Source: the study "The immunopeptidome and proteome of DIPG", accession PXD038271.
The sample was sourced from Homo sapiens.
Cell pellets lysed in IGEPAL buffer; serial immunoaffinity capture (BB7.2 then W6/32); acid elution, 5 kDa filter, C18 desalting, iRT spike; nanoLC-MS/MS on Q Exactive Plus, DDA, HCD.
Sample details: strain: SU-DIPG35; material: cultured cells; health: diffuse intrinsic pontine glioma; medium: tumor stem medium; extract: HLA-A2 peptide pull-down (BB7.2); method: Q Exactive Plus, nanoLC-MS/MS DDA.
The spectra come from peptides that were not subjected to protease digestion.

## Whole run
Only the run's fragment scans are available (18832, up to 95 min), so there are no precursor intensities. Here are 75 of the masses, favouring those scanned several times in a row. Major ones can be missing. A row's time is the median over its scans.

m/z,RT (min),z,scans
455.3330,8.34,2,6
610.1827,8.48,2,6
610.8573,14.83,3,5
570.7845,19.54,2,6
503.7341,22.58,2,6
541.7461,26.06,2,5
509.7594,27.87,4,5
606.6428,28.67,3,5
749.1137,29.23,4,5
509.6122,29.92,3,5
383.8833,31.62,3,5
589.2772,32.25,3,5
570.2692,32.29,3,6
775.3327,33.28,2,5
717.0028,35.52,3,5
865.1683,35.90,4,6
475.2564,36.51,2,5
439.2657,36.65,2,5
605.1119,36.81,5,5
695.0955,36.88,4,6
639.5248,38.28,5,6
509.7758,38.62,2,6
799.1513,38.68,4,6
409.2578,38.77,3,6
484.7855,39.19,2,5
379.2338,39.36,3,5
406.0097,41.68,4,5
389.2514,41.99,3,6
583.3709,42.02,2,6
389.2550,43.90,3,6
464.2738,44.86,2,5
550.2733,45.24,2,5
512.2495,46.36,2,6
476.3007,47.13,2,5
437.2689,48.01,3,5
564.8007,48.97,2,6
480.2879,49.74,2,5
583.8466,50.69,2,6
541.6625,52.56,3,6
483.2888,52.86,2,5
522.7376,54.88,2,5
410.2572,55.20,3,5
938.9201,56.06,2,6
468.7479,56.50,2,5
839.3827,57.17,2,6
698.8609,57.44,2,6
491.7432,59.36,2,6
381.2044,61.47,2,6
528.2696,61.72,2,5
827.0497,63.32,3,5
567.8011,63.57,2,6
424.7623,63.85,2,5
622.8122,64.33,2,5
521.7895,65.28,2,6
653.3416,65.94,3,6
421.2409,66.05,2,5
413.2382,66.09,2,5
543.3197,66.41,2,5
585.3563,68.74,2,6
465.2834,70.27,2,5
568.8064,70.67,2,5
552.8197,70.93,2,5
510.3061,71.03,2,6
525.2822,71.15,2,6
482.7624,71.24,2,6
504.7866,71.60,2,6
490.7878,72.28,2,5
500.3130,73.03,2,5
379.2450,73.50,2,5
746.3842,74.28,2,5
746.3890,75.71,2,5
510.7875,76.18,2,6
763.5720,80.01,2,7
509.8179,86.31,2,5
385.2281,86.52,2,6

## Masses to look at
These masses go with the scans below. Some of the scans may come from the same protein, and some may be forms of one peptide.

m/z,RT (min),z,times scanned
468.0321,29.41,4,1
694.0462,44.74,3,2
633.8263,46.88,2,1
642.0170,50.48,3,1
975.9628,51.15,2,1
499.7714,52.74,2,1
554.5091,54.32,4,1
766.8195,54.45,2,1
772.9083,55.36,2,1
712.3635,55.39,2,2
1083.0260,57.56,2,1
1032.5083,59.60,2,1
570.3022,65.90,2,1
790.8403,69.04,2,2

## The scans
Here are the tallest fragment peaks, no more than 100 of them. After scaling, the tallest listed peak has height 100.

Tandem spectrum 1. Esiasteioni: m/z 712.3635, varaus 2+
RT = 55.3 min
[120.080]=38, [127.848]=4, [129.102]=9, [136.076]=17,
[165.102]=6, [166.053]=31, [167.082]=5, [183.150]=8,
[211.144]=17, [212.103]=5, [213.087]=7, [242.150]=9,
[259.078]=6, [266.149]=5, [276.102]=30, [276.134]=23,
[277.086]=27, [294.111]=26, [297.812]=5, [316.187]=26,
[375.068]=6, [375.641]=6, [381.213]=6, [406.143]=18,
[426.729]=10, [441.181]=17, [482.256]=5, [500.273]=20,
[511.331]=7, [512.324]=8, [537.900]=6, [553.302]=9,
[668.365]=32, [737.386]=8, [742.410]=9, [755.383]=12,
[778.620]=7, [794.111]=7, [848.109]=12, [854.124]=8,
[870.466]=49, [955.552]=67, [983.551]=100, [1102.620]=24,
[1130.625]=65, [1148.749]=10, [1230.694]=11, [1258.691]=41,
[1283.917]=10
Marked peaks: 983.551 [b8], 955.552 [a8], 1130.625 [b9], 870.466 [b7], 1258.691 [b10], 120.080 [immonium F], 166.053 [y1], 276.102 [y2-18], 277.086 [y2-17], 294.111 [y2], 1102.620 [a9], 276.134 [internal FQ], 441.181 [y3], 426.729 [b7-18^2], 742.410 [b6], 242.150 [internal QI], 512.324 [b4]
Match: RLIEETQIFQM[Oxidation]
Estimated confidence: firm, 99%
Competing matches: none
Protein: Coiled-coil domain-containing protein 102B (CCDC102B, Q68D86)

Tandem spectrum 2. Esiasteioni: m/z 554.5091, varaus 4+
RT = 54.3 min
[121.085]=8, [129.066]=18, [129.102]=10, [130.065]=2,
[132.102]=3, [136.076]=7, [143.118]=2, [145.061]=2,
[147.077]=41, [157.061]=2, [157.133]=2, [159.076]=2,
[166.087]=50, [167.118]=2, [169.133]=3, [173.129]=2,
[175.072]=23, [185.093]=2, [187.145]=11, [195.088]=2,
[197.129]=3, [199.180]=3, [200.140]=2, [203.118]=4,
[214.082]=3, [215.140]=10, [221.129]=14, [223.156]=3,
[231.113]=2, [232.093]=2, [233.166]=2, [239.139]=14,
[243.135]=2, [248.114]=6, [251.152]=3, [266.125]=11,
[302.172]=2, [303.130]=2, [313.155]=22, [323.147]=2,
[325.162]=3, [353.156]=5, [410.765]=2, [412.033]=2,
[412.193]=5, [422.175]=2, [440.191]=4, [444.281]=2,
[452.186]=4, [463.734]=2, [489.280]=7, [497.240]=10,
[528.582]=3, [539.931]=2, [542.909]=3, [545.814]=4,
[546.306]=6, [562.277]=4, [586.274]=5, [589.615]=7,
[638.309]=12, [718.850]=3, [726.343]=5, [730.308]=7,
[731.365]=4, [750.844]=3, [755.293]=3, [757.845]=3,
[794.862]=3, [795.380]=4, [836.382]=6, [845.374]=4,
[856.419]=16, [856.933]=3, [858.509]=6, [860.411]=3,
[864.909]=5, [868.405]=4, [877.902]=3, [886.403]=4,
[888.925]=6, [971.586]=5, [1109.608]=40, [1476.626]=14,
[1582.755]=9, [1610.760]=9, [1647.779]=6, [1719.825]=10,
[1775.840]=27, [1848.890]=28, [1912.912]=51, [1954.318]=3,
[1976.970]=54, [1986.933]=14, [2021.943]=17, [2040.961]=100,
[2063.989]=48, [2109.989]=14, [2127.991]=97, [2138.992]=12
Marked peaks: 2040.961 [y18], 2127.991 [y19], 1976.970 [y18-64], 1912.912 [y16], 166.087 [y1], 2063.989 [y19-64], 147.077 [a2], 1775.840 [y15], 175.072 [b2], 313.155 [y2], 129.066 [internal GA], 2109.989 [y19-18], 638.309 [y16^3], 266.125 [internal GAH], 187.145 [internal TL-28], 215.140 [internal TL], 730.308 [b14^2], 353.156 [internal SGAH], 412.193 [a5], 440.191 [b5], 197.129 [internal TL-18], 214.082 [b3-18], 755.293 [b8], 232.093 [b3], 323.147 [internal GAHG], 157.061 [b2-18], 195.088 [internal HG], 145.061 [internal SG], 159.076 [internal SA], 444.281 [internal KTLT], 303.130 [b4], 422.175 [b5-18]
Match: SSGAHGEEGSARM[Oxidation]WKTLTFF
Estimated confidence: firm, 98%
Competing matches: none
Protein: Cytochrome c oxidase subunit 6A1, mitochondrial (COX6A1, P12074)

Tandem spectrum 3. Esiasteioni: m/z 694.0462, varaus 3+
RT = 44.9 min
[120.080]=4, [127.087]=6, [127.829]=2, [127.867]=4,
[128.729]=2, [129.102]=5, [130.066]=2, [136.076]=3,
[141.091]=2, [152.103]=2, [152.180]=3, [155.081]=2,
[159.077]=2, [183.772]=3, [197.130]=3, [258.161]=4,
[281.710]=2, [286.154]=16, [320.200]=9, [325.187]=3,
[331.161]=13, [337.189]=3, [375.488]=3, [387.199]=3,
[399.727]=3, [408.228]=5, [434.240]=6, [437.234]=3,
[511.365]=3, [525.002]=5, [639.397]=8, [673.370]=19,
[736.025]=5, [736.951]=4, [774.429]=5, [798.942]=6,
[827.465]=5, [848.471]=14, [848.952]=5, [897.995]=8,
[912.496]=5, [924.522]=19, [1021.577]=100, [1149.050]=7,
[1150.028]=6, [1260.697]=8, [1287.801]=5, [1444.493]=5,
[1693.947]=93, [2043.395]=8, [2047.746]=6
Marked peaks: 1021.577 [y10], 1693.947 [y18], 924.522 [y9], 286.154 [b2], 320.200 [y6^2], 897.995 [y19^2], 1260.697 [y13], 639.397 [y6], 798.942 [y17^2], 434.240 [internal PPAPA], 827.465 [y8], 258.161 [a2], 387.199 [b3]
Match: VWTPPAPAPAAPPSTPAAPKR
Estimated confidence: good, 90%
Competing matches: none
Protein: Reticulon-4 (RTN4, Q9NQC3)

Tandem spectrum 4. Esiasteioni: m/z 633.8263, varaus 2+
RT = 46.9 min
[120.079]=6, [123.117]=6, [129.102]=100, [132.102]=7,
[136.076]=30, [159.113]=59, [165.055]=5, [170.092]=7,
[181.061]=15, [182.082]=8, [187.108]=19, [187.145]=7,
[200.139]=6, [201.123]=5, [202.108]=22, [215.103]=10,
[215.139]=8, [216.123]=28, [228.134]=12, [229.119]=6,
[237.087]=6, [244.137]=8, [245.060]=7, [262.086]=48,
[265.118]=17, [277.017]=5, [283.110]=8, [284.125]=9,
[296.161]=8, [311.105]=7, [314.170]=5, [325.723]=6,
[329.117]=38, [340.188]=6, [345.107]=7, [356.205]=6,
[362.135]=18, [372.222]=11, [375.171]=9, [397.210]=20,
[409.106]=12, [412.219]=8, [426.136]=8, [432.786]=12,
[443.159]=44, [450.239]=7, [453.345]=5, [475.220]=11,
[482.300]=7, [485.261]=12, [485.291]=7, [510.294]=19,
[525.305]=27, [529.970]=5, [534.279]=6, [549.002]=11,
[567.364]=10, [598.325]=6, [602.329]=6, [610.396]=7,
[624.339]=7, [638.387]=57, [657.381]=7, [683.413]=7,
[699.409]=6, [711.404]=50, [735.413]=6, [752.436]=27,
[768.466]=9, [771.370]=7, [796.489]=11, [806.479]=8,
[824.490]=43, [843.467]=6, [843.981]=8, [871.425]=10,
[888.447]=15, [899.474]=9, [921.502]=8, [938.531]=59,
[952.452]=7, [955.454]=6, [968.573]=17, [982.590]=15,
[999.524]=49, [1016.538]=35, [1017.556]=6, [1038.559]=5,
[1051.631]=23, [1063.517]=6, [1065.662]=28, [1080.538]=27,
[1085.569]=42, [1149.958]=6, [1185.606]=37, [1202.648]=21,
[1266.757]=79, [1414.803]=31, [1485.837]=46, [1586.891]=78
Marked peaks: 159.113 [a2], 938.531 [b9], 711.404 [b7], 443.159 [y3], 824.490 [b8], 1085.569 [b10], 329.117 [y2], 1016.538 [y9-64], 136.076 [immonium Y], 1080.538 [y9], 397.210 [internal GPEL], 187.108 [b2], 265.118 [y2-64], 888.447 [y8-64], 796.489 [a8], 372.222 [b4], 375.171 [internal INM[Oxidation]], 284.125 [internal GPE], 412.219 [internal KGPE], 806.479 [b8-18], 426.136 [y3-17], 921.502 [b9-17], 182.082 [y1], 683.413 [a7], 952.452 [y8], 311.105 [y2-18], 534.279 [b10-18^2], 356.205 [b7^2], 340.188 [internal PEL], 598.325 [b6], 1063.517 [y9-17]
Match: SVKGPELINM[Oxidation]Y
Estimated confidence: tentative, 50%
Competing matches: SVKGPELLNM[Oxidation]Y - tentative, 50%
Leucine and isoleucine cannot be told apart here.
Protein: Peroxisomal ATPase PEX6 (PEX6, Q13608) (or a close relative)

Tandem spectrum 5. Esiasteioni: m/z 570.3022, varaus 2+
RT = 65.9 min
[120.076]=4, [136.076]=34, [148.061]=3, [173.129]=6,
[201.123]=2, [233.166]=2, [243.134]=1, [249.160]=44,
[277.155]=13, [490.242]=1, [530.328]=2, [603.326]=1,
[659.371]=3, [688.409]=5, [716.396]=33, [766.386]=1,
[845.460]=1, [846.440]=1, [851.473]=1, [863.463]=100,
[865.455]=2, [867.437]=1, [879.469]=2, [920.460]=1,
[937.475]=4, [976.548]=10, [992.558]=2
Marked peaks: 863.463 [y7], 249.160 [a2], 136.076 [immonium Y], 716.396 [y6], 277.155 [b2], 976.548 [y8], 659.371 [y5], 148.061 [y1], 530.328 [y4], 992.558 [b8], 879.469 [b7], 766.386 [b6], 845.460 [y7-18], 490.242 [internal FGER], 846.440 [y7-17], 851.473 [a7], 243.134 [y2-18]
Match: YLFGERLLE
Estimated confidence: firm, 99%
Competing matches: none
Protein: MKI67 FHA domain-interacting nucleolar phosphoprotein (NIFK, Q9BYG3)

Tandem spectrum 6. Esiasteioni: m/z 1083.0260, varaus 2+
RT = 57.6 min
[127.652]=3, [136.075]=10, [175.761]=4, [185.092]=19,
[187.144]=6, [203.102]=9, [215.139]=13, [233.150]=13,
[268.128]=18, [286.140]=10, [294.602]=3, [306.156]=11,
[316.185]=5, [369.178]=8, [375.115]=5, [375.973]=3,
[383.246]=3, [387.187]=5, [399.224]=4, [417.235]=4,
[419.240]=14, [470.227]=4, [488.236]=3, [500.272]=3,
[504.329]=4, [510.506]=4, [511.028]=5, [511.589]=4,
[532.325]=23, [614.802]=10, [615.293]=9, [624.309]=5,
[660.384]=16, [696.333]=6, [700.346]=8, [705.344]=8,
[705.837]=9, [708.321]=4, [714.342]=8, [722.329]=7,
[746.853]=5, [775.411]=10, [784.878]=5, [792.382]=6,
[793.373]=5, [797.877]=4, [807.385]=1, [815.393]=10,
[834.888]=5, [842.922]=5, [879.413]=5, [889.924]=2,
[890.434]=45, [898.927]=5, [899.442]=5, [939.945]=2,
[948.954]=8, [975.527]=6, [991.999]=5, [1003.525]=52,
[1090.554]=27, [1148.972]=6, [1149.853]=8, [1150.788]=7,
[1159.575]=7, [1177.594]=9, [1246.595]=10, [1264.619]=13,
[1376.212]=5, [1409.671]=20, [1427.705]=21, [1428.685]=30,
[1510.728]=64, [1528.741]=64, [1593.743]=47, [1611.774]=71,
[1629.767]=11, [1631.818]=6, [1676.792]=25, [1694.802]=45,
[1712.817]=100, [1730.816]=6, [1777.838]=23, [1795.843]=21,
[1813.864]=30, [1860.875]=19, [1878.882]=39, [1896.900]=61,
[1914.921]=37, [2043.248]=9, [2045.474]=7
Marked peaks: 1712.817 [b16-18], 1611.774 [b15-18], 1510.728 [b14-18], 1528.741 [b14], 1003.525 [b9], 890.434 [b8], 1914.921 [b18-18], 1813.864 [b17-18], 1090.554 [b10], 532.325 [b5], 1427.705 [b13], 1409.671 [b13-18], 185.092 [internal TT-18], 660.384 [b6], 419.240 [b4], 215.139 [y2-18], 233.150 [y2], 1264.619 [b12], 1629.767 [b15], 306.156 [b3], 136.075 [immonium Y], 1246.595 [b12-18], 775.411 [b7], 815.393 [b15^2], 1177.594 [b11], 705.837 [b13-17^2], 203.102 [internal TT], 705.344 [b13-18^2], 714.342 [b13^2], 1159.575 [b11-18], 1730.816 [b16], 975.527 [a9], 624.309 [b12-17^2], 316.185 [y3-18], 417.235 [y4-18], 504.329 [a5]
Match: PAHLLQDDISSSYTTTTTIT
Estimated confidence: firm, 99%
Competing matches: none
Protein: Stearoyl-CoA desaturase (SCD, O00767)

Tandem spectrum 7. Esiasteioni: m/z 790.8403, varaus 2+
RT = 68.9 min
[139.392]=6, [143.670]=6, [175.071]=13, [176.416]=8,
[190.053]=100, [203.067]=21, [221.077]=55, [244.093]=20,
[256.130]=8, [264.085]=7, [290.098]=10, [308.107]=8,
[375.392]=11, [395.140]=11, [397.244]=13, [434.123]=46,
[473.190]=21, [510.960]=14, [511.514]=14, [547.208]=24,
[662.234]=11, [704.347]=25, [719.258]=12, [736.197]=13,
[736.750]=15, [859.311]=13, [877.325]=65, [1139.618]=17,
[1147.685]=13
Marked peaks: 190.053 [b1], 877.325 [b7], 221.077 [y2], 434.123 [b3], 704.347 [y7], 547.208 [b4], 473.190 [internal EDLD], 203.067 [y2-18], 244.093 [internal DQ], 859.311 [b7-18], 175.071 [internal SS], 397.244 [internal SPLV], 662.234 [b5], 395.140 [y4], 290.098 [y3-18], 308.107 [y3]
Match: [Acetyl]-M[Oxidation]EDLDQSPLVSSSD
Estimated confidence: firm, 99%
Competing matches: none
Protein: Reticulon-4 (RTN4, Q9NQC3)

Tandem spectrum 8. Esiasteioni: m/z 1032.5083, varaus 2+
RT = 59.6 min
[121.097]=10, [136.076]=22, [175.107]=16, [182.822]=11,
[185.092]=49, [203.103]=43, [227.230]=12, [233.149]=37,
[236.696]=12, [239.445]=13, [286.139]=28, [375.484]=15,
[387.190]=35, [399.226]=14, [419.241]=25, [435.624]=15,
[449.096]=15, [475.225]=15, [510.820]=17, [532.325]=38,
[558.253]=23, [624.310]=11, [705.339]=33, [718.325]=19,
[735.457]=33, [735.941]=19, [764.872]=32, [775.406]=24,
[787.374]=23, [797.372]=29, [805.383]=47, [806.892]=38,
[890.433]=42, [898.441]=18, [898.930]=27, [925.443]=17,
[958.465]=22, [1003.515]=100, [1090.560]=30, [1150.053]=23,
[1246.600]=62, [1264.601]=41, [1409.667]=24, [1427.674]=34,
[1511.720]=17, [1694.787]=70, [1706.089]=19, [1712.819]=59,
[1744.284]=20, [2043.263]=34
Compared with scan 6, the neutral mass is about 101.04 Da lighter. The peaks in common include scan 6's b4, b5, b7, b8, b9, b10 and b12. Moved by the same mass, divided by the ion's charge: that scan's b15^2 to 764.872 (b14^2 here).
Marked peaks: 1003.515 [b9], 1246.600 [b12-18], 1712.819 [b16-18], 185.092 [internal TT-18], 203.103 [internal TT], 890.433 [b8], 1264.601 [b12], 806.892 [b15-17^2], 532.325 [b5], 233.149 [y2], 1427.674 [b13], 705.339 [b13-18^2], 764.872 [b14^2], 1090.560 [b10], 419.241 [b4], 775.406 [b7], 1409.667 [b13-18], 136.076 [immonium Y], 958.465 [b18-17^2], 1511.720 [b14-17], 175.107 [internal TT-28]
Match: PAHLLQDDISSSYTTTTTI
Estimated confidence: firm, 99%
Competing matches: none
Protein: Stearoyl-CoA desaturase (SCD, O00767)

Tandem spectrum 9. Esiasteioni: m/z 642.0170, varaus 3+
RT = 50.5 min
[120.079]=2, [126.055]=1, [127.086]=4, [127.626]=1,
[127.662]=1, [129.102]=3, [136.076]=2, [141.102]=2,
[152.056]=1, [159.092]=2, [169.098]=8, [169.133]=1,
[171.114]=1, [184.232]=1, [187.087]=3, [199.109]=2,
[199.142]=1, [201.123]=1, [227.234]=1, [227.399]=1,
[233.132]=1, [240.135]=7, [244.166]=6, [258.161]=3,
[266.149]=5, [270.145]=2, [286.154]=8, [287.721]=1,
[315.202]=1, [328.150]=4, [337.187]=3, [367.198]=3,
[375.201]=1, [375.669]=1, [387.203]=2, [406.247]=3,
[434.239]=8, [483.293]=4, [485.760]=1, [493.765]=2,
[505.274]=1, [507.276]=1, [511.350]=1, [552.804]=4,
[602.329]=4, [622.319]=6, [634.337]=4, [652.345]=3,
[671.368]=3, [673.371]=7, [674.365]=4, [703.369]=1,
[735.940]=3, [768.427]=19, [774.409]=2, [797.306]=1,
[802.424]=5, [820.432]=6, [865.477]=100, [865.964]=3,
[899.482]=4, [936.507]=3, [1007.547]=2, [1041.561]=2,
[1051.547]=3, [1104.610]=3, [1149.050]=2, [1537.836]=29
Against scan 3, the neutral mass is about 156.09 Da lighter. Shared peaks include that scan's b2 and b3. Shifted by that mass: that scan's y8 to 671.368 (y7 here), y9 to 768.427 (y8 here), y10 to 865.477 (y9 here), y13 to 1104.610 (y12 here), y18 to 1537.836 (y17 here).
Marked peaks: 865.477 [y9], 1537.836 [y17], 768.427 [y8], 169.098 [internal PA], 286.154 [b2], 434.239 [internal PPAPA], 240.135 [internal APA], 820.432 [b8], 244.166 [y2], 802.424 [b8-18], 266.149 [internal PPA], 899.482 [b9-18], 483.293 [y5], 634.337 [b6-18], 552.804 [y12^2], 652.345 [b6], 936.507 [y10], 129.102 [y1-18], 671.368 [y7], 1104.610 [y12], 258.161 [a2], 367.198 [internal TPPA], 337.187 [internal PAPA], 141.102 [internal PA-28], 387.203 [b3], 1007.547 [y11], 270.145 [internal TPA], 1041.561 [b11-18], 159.092 [immonium W], 199.109 [internal TP], 505.274 [internal PAPAPA], 171.114 [internal TP-28], 315.202 [y3]
Match: VWTPPAPAPAAPPSTPAAPK
Estimated confidence: firm, 99%
Competing matches: none
Protein: Reticulon-4 (RTN4, Q9NQC3)

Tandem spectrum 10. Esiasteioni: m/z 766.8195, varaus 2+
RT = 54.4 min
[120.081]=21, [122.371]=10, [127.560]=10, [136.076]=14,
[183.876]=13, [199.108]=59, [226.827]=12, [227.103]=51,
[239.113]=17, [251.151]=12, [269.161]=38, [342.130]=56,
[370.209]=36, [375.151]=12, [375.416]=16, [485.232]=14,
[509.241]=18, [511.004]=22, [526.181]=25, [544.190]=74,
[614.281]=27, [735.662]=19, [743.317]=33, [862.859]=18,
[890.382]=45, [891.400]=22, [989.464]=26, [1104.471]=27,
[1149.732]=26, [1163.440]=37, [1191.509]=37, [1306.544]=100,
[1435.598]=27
Marked peaks: 1306.544 [y11], 544.190 [b5], 199.108 [a2], 342.130 [b3], 227.103 [b2], 890.382 [y7], 269.161 [y2], 1163.440 [b10], 1191.509 [y10], 370.209 [y3], 743.317 [y6], 1435.598 [y12], 1104.471 [y9], 614.281 [y5], 989.464 [y8], 526.181 [b5-18], 120.081 [immonium F], 239.113 [internal TH], 485.232 [y4], 251.151 [y2-18]
Match: PEDSDVFEEDTHL
Estimated confidence: firm, 99%
Competing matches: none
Protein: Podocalyxin-like protein 2 (PODXL2, Q9NZ53)

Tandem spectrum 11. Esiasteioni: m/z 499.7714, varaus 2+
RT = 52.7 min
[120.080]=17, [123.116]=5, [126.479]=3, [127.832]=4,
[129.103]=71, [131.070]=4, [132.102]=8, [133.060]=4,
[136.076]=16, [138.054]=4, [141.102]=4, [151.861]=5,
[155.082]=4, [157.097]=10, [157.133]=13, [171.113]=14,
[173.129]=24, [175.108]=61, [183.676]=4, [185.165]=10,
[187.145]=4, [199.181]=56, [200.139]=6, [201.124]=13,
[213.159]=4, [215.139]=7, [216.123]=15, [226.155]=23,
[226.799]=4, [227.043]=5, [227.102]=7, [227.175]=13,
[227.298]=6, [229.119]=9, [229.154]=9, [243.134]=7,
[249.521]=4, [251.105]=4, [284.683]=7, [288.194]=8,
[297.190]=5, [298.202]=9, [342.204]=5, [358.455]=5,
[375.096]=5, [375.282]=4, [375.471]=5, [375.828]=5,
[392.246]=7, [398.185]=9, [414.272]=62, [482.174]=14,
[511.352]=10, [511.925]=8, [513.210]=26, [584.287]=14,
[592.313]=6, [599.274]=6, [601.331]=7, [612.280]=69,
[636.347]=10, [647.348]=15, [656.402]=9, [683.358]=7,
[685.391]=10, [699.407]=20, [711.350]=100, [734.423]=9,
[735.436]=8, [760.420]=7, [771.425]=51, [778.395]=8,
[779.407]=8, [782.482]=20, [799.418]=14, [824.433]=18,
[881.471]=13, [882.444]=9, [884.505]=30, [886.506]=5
Marked peaks: 711.350 [b6], 612.280 [b5], 175.108 [y2], 513.210 [b4], 824.433 [b7], 647.348 [b6-64], 584.287 [a5], 157.097 [y2-18], 398.185 [b3], 288.194 [y3], 683.358 [a6]
Match: M[Oxidation]LHDVVLGV
Estimated confidence: firm, 99%
Competing matches: none
Protein: Protein farnesyltransferase subunit beta (FNTB, P49356)

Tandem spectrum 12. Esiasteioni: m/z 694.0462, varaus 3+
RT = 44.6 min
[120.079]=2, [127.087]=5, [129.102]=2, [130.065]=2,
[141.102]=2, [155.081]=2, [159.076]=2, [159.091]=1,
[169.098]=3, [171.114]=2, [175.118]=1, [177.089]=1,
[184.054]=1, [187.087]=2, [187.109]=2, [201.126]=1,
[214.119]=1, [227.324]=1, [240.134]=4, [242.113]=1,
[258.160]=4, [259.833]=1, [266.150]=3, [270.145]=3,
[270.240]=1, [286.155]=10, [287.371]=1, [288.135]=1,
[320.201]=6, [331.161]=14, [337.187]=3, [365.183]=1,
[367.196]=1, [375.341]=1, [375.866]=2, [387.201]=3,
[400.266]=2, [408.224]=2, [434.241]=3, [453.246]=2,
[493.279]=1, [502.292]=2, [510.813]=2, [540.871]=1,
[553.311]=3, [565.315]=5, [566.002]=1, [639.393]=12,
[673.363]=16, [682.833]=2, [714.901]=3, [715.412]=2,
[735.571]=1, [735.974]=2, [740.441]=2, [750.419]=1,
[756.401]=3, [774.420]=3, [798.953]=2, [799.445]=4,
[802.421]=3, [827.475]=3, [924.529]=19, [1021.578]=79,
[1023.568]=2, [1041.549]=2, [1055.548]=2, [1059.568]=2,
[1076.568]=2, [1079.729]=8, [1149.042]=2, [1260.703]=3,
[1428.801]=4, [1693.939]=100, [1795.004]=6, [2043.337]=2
The same precursor as scan 3 and at about the same time. Recurring here: that scan's y6, y6^2, y8, y9, y10, y13, y17^2 and y18.
Marked peaks: 1693.939 [y18], 1021.578 [y10], 924.529 [y9], 639.393 [y6], 286.155 [b2], 1795.004 [y19], 320.201 [y6^2], 565.315 [y18^3], 258.160 [a2], 1428.801 [y15], 240.134 [internal APA], 1260.703 [y13], 434.241 [internal PPAPA], 387.201 [b3], 802.421 [b8-18], 337.187 [internal PAPA], 169.098 [internal PA], 714.901 [y15^2], 266.150 [internal PPA], 270.145 [internal TPA], 827.475 [y8], 400.266 [y3], 1041.549 [b11-18], 740.441 [y7], 798.953 [y17^2], 1059.568 [b11], 408.224 [internal PAPAA], 141.102 [internal PA-28], 502.292 [y10-18^2], 750.419 [y16^2], 175.118 [y1], 367.196 [internal TPPA], 159.091 [immonium W], 288.135 [internal WT]
Match: VWTPPAPAPAAPPSTPAAPKR
Estimated confidence: firm, 99%
Competing matches: none
Protein: Reticulon-4 (RTN4, Q9NQC3)

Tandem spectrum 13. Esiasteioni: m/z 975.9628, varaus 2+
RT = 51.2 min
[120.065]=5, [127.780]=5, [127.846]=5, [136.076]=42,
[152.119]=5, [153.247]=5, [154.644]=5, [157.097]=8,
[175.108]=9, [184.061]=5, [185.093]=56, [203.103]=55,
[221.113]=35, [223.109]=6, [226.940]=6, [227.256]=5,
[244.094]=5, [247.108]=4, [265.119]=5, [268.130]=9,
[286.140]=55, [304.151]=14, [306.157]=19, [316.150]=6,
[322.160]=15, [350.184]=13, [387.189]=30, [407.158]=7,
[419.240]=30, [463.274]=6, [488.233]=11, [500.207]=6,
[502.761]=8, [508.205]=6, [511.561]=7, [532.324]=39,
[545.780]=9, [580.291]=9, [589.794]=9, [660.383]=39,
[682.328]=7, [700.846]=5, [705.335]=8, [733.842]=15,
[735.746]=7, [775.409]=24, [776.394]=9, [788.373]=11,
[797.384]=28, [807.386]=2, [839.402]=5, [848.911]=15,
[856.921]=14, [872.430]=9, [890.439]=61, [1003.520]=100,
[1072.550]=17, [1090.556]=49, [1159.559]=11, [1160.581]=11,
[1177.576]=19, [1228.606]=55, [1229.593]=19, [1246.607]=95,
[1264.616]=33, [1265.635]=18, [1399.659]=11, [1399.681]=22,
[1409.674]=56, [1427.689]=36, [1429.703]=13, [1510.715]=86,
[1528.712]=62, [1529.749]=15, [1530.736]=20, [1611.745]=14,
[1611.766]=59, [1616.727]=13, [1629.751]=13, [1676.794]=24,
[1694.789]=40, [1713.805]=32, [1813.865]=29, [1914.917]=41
Compared with scan 8, the neutral mass is about 113.09 Da lighter. Shared peaks include that scan's b4, b5, b7, b8, b9, b10, b12 and b13.
Marked peaks: 1003.520 [b9], 1246.607 [b12-18], 1510.715 [b14-18], 1528.712 [b14], 890.439 [b8], 1611.766 [b15-18], 1409.674 [b13-18], 203.103 [y2-18], 1090.556 [b10], 136.076 [immonium Y], 532.324 [b5], 660.383 [b6], 1427.689 [b13], 221.113 [y2], 1264.616 [b12], 1713.805 [b16-17], 419.240 [b4], 1813.865 [b17-18], 775.409 [b7], 1399.681 [a13], 1177.576 [b11], 306.157 [b3], 1072.550 [b10-18], 322.160 [y3], 304.151 [y3-18], 545.780 [b10^2], 580.291 [b11-18^2], 872.430 [b8-18], 705.335 [b13-18^2], 316.150 [internal DIS], 244.094 [internal QD], 265.119 [internal YT], 120.065 [y1], 247.108 [internal YT-18]
Match: PAHLLQDDISSSYTTTTT
Estimated confidence: firm, 98%
Competing matches: none
Protein: Stearoyl-CoA desaturase (SCD, O00767)

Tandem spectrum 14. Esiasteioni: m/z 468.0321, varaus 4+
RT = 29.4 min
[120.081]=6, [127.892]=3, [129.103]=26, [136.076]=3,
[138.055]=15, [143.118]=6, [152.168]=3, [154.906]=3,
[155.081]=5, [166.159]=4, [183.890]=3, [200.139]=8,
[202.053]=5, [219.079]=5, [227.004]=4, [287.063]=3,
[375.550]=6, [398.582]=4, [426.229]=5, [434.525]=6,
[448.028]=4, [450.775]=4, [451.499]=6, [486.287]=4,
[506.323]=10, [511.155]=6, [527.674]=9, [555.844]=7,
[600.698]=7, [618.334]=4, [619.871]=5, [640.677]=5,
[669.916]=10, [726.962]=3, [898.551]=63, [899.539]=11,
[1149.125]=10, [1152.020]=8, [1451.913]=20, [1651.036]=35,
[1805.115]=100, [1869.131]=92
Marked peaks: 898.551 [y8], 1651.036 [b15], 1451.913 [y13], 899.539 [y16^2], 506.323 [y9^2], 669.916 [y12^2], 219.079 [b2], 155.081 [b2-64], 619.871 [b12^2], 486.287 [b9^2]
Match: AM[Oxidation]AKIQAKIPGLKRKAE
Estimated confidence: firm, 99%
Competing matches: none
Protein: Reticulon-4 (RTN4, Q9NQC3)

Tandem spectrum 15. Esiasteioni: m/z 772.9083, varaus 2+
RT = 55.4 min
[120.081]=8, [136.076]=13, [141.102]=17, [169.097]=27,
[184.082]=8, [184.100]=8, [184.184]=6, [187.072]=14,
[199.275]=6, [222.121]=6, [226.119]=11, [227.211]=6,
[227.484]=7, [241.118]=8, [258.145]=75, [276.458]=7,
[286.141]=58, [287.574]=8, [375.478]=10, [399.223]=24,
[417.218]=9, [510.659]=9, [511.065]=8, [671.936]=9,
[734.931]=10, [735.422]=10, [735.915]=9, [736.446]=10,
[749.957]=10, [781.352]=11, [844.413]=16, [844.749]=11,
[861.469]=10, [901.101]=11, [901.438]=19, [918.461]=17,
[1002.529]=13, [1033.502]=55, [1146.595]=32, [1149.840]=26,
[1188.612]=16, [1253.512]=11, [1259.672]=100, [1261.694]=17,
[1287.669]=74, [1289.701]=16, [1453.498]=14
Marked peaks: 1259.672 [y11], 258.145 [y3], 1287.669 [b11], 286.141 [b3], 1033.502 [y9], 1146.595 [y10], 169.097 [internal PA], 399.223 [b4], 901.438 [b8-17], 918.461 [b8], 141.102 [internal PA-28], 1188.612 [b10], 187.072 [b2], 136.076 [immonium Y]
Match: DAVLIDYQRNVPAA
Estimated confidence: firm, 99%
Competing matches: none
Protein: Exportin-1 (XPO1, O14980)

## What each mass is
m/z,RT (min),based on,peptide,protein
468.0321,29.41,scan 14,AM[Oxidation]AKIQAKIPGLKRKAE,RTN4
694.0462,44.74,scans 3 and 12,VWTPPAPAPAAPPSTPAAPKR,RTN4
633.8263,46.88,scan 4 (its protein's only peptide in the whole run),SVKGPELINM[Oxidation]Y (I or L uncertain),PEX6 (or a close relative) (rests on one peptide)
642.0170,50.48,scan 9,VWTPPAPAPAAPPSTPAAPK,RTN4
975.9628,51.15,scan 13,PAHLLQDDISSSYTTTTT,SCD
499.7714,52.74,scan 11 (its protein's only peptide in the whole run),M[Oxidation]LHDVVLGV,FNTB (rests on one peptide)
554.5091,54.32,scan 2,SSGAHGEEGSARM[Oxidation]WKTLTFF,COX6A1
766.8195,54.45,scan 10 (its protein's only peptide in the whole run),PEDSDVFEEDTHL,PODXL2 (rests on one peptide)
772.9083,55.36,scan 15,DAVLIDYQRNVPAA,XPO1
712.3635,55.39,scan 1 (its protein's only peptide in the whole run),RLIEETQIFQM[Oxidation],CCDC102B (rests on one peptide)
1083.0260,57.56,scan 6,PAHLLQDDISSSYTTTTTIT,SCD
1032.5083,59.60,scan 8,PAHLLQDDISSSYTTTTTI,SCD
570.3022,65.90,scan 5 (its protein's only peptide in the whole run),YLFGERLLE,NIFK (rests on one peptide)
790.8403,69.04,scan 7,[Acetyl]-M[Oxidation]EDLDQSPLVSSSD,RTN4

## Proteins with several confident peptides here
- Scans 3, 7, 9, 12 and 14: 4 peptides of Reticulon-4 (RTN4, Q9NQC3). These scans cover residues 1-14, 158-178 and 1176-1192 of its 1192 residues.
- Scans 6, 8 and 13: 3 peptides of Stearoyl-CoA desaturase (SCD, O00767). These scans cover residues 2-21 of its 359 residues.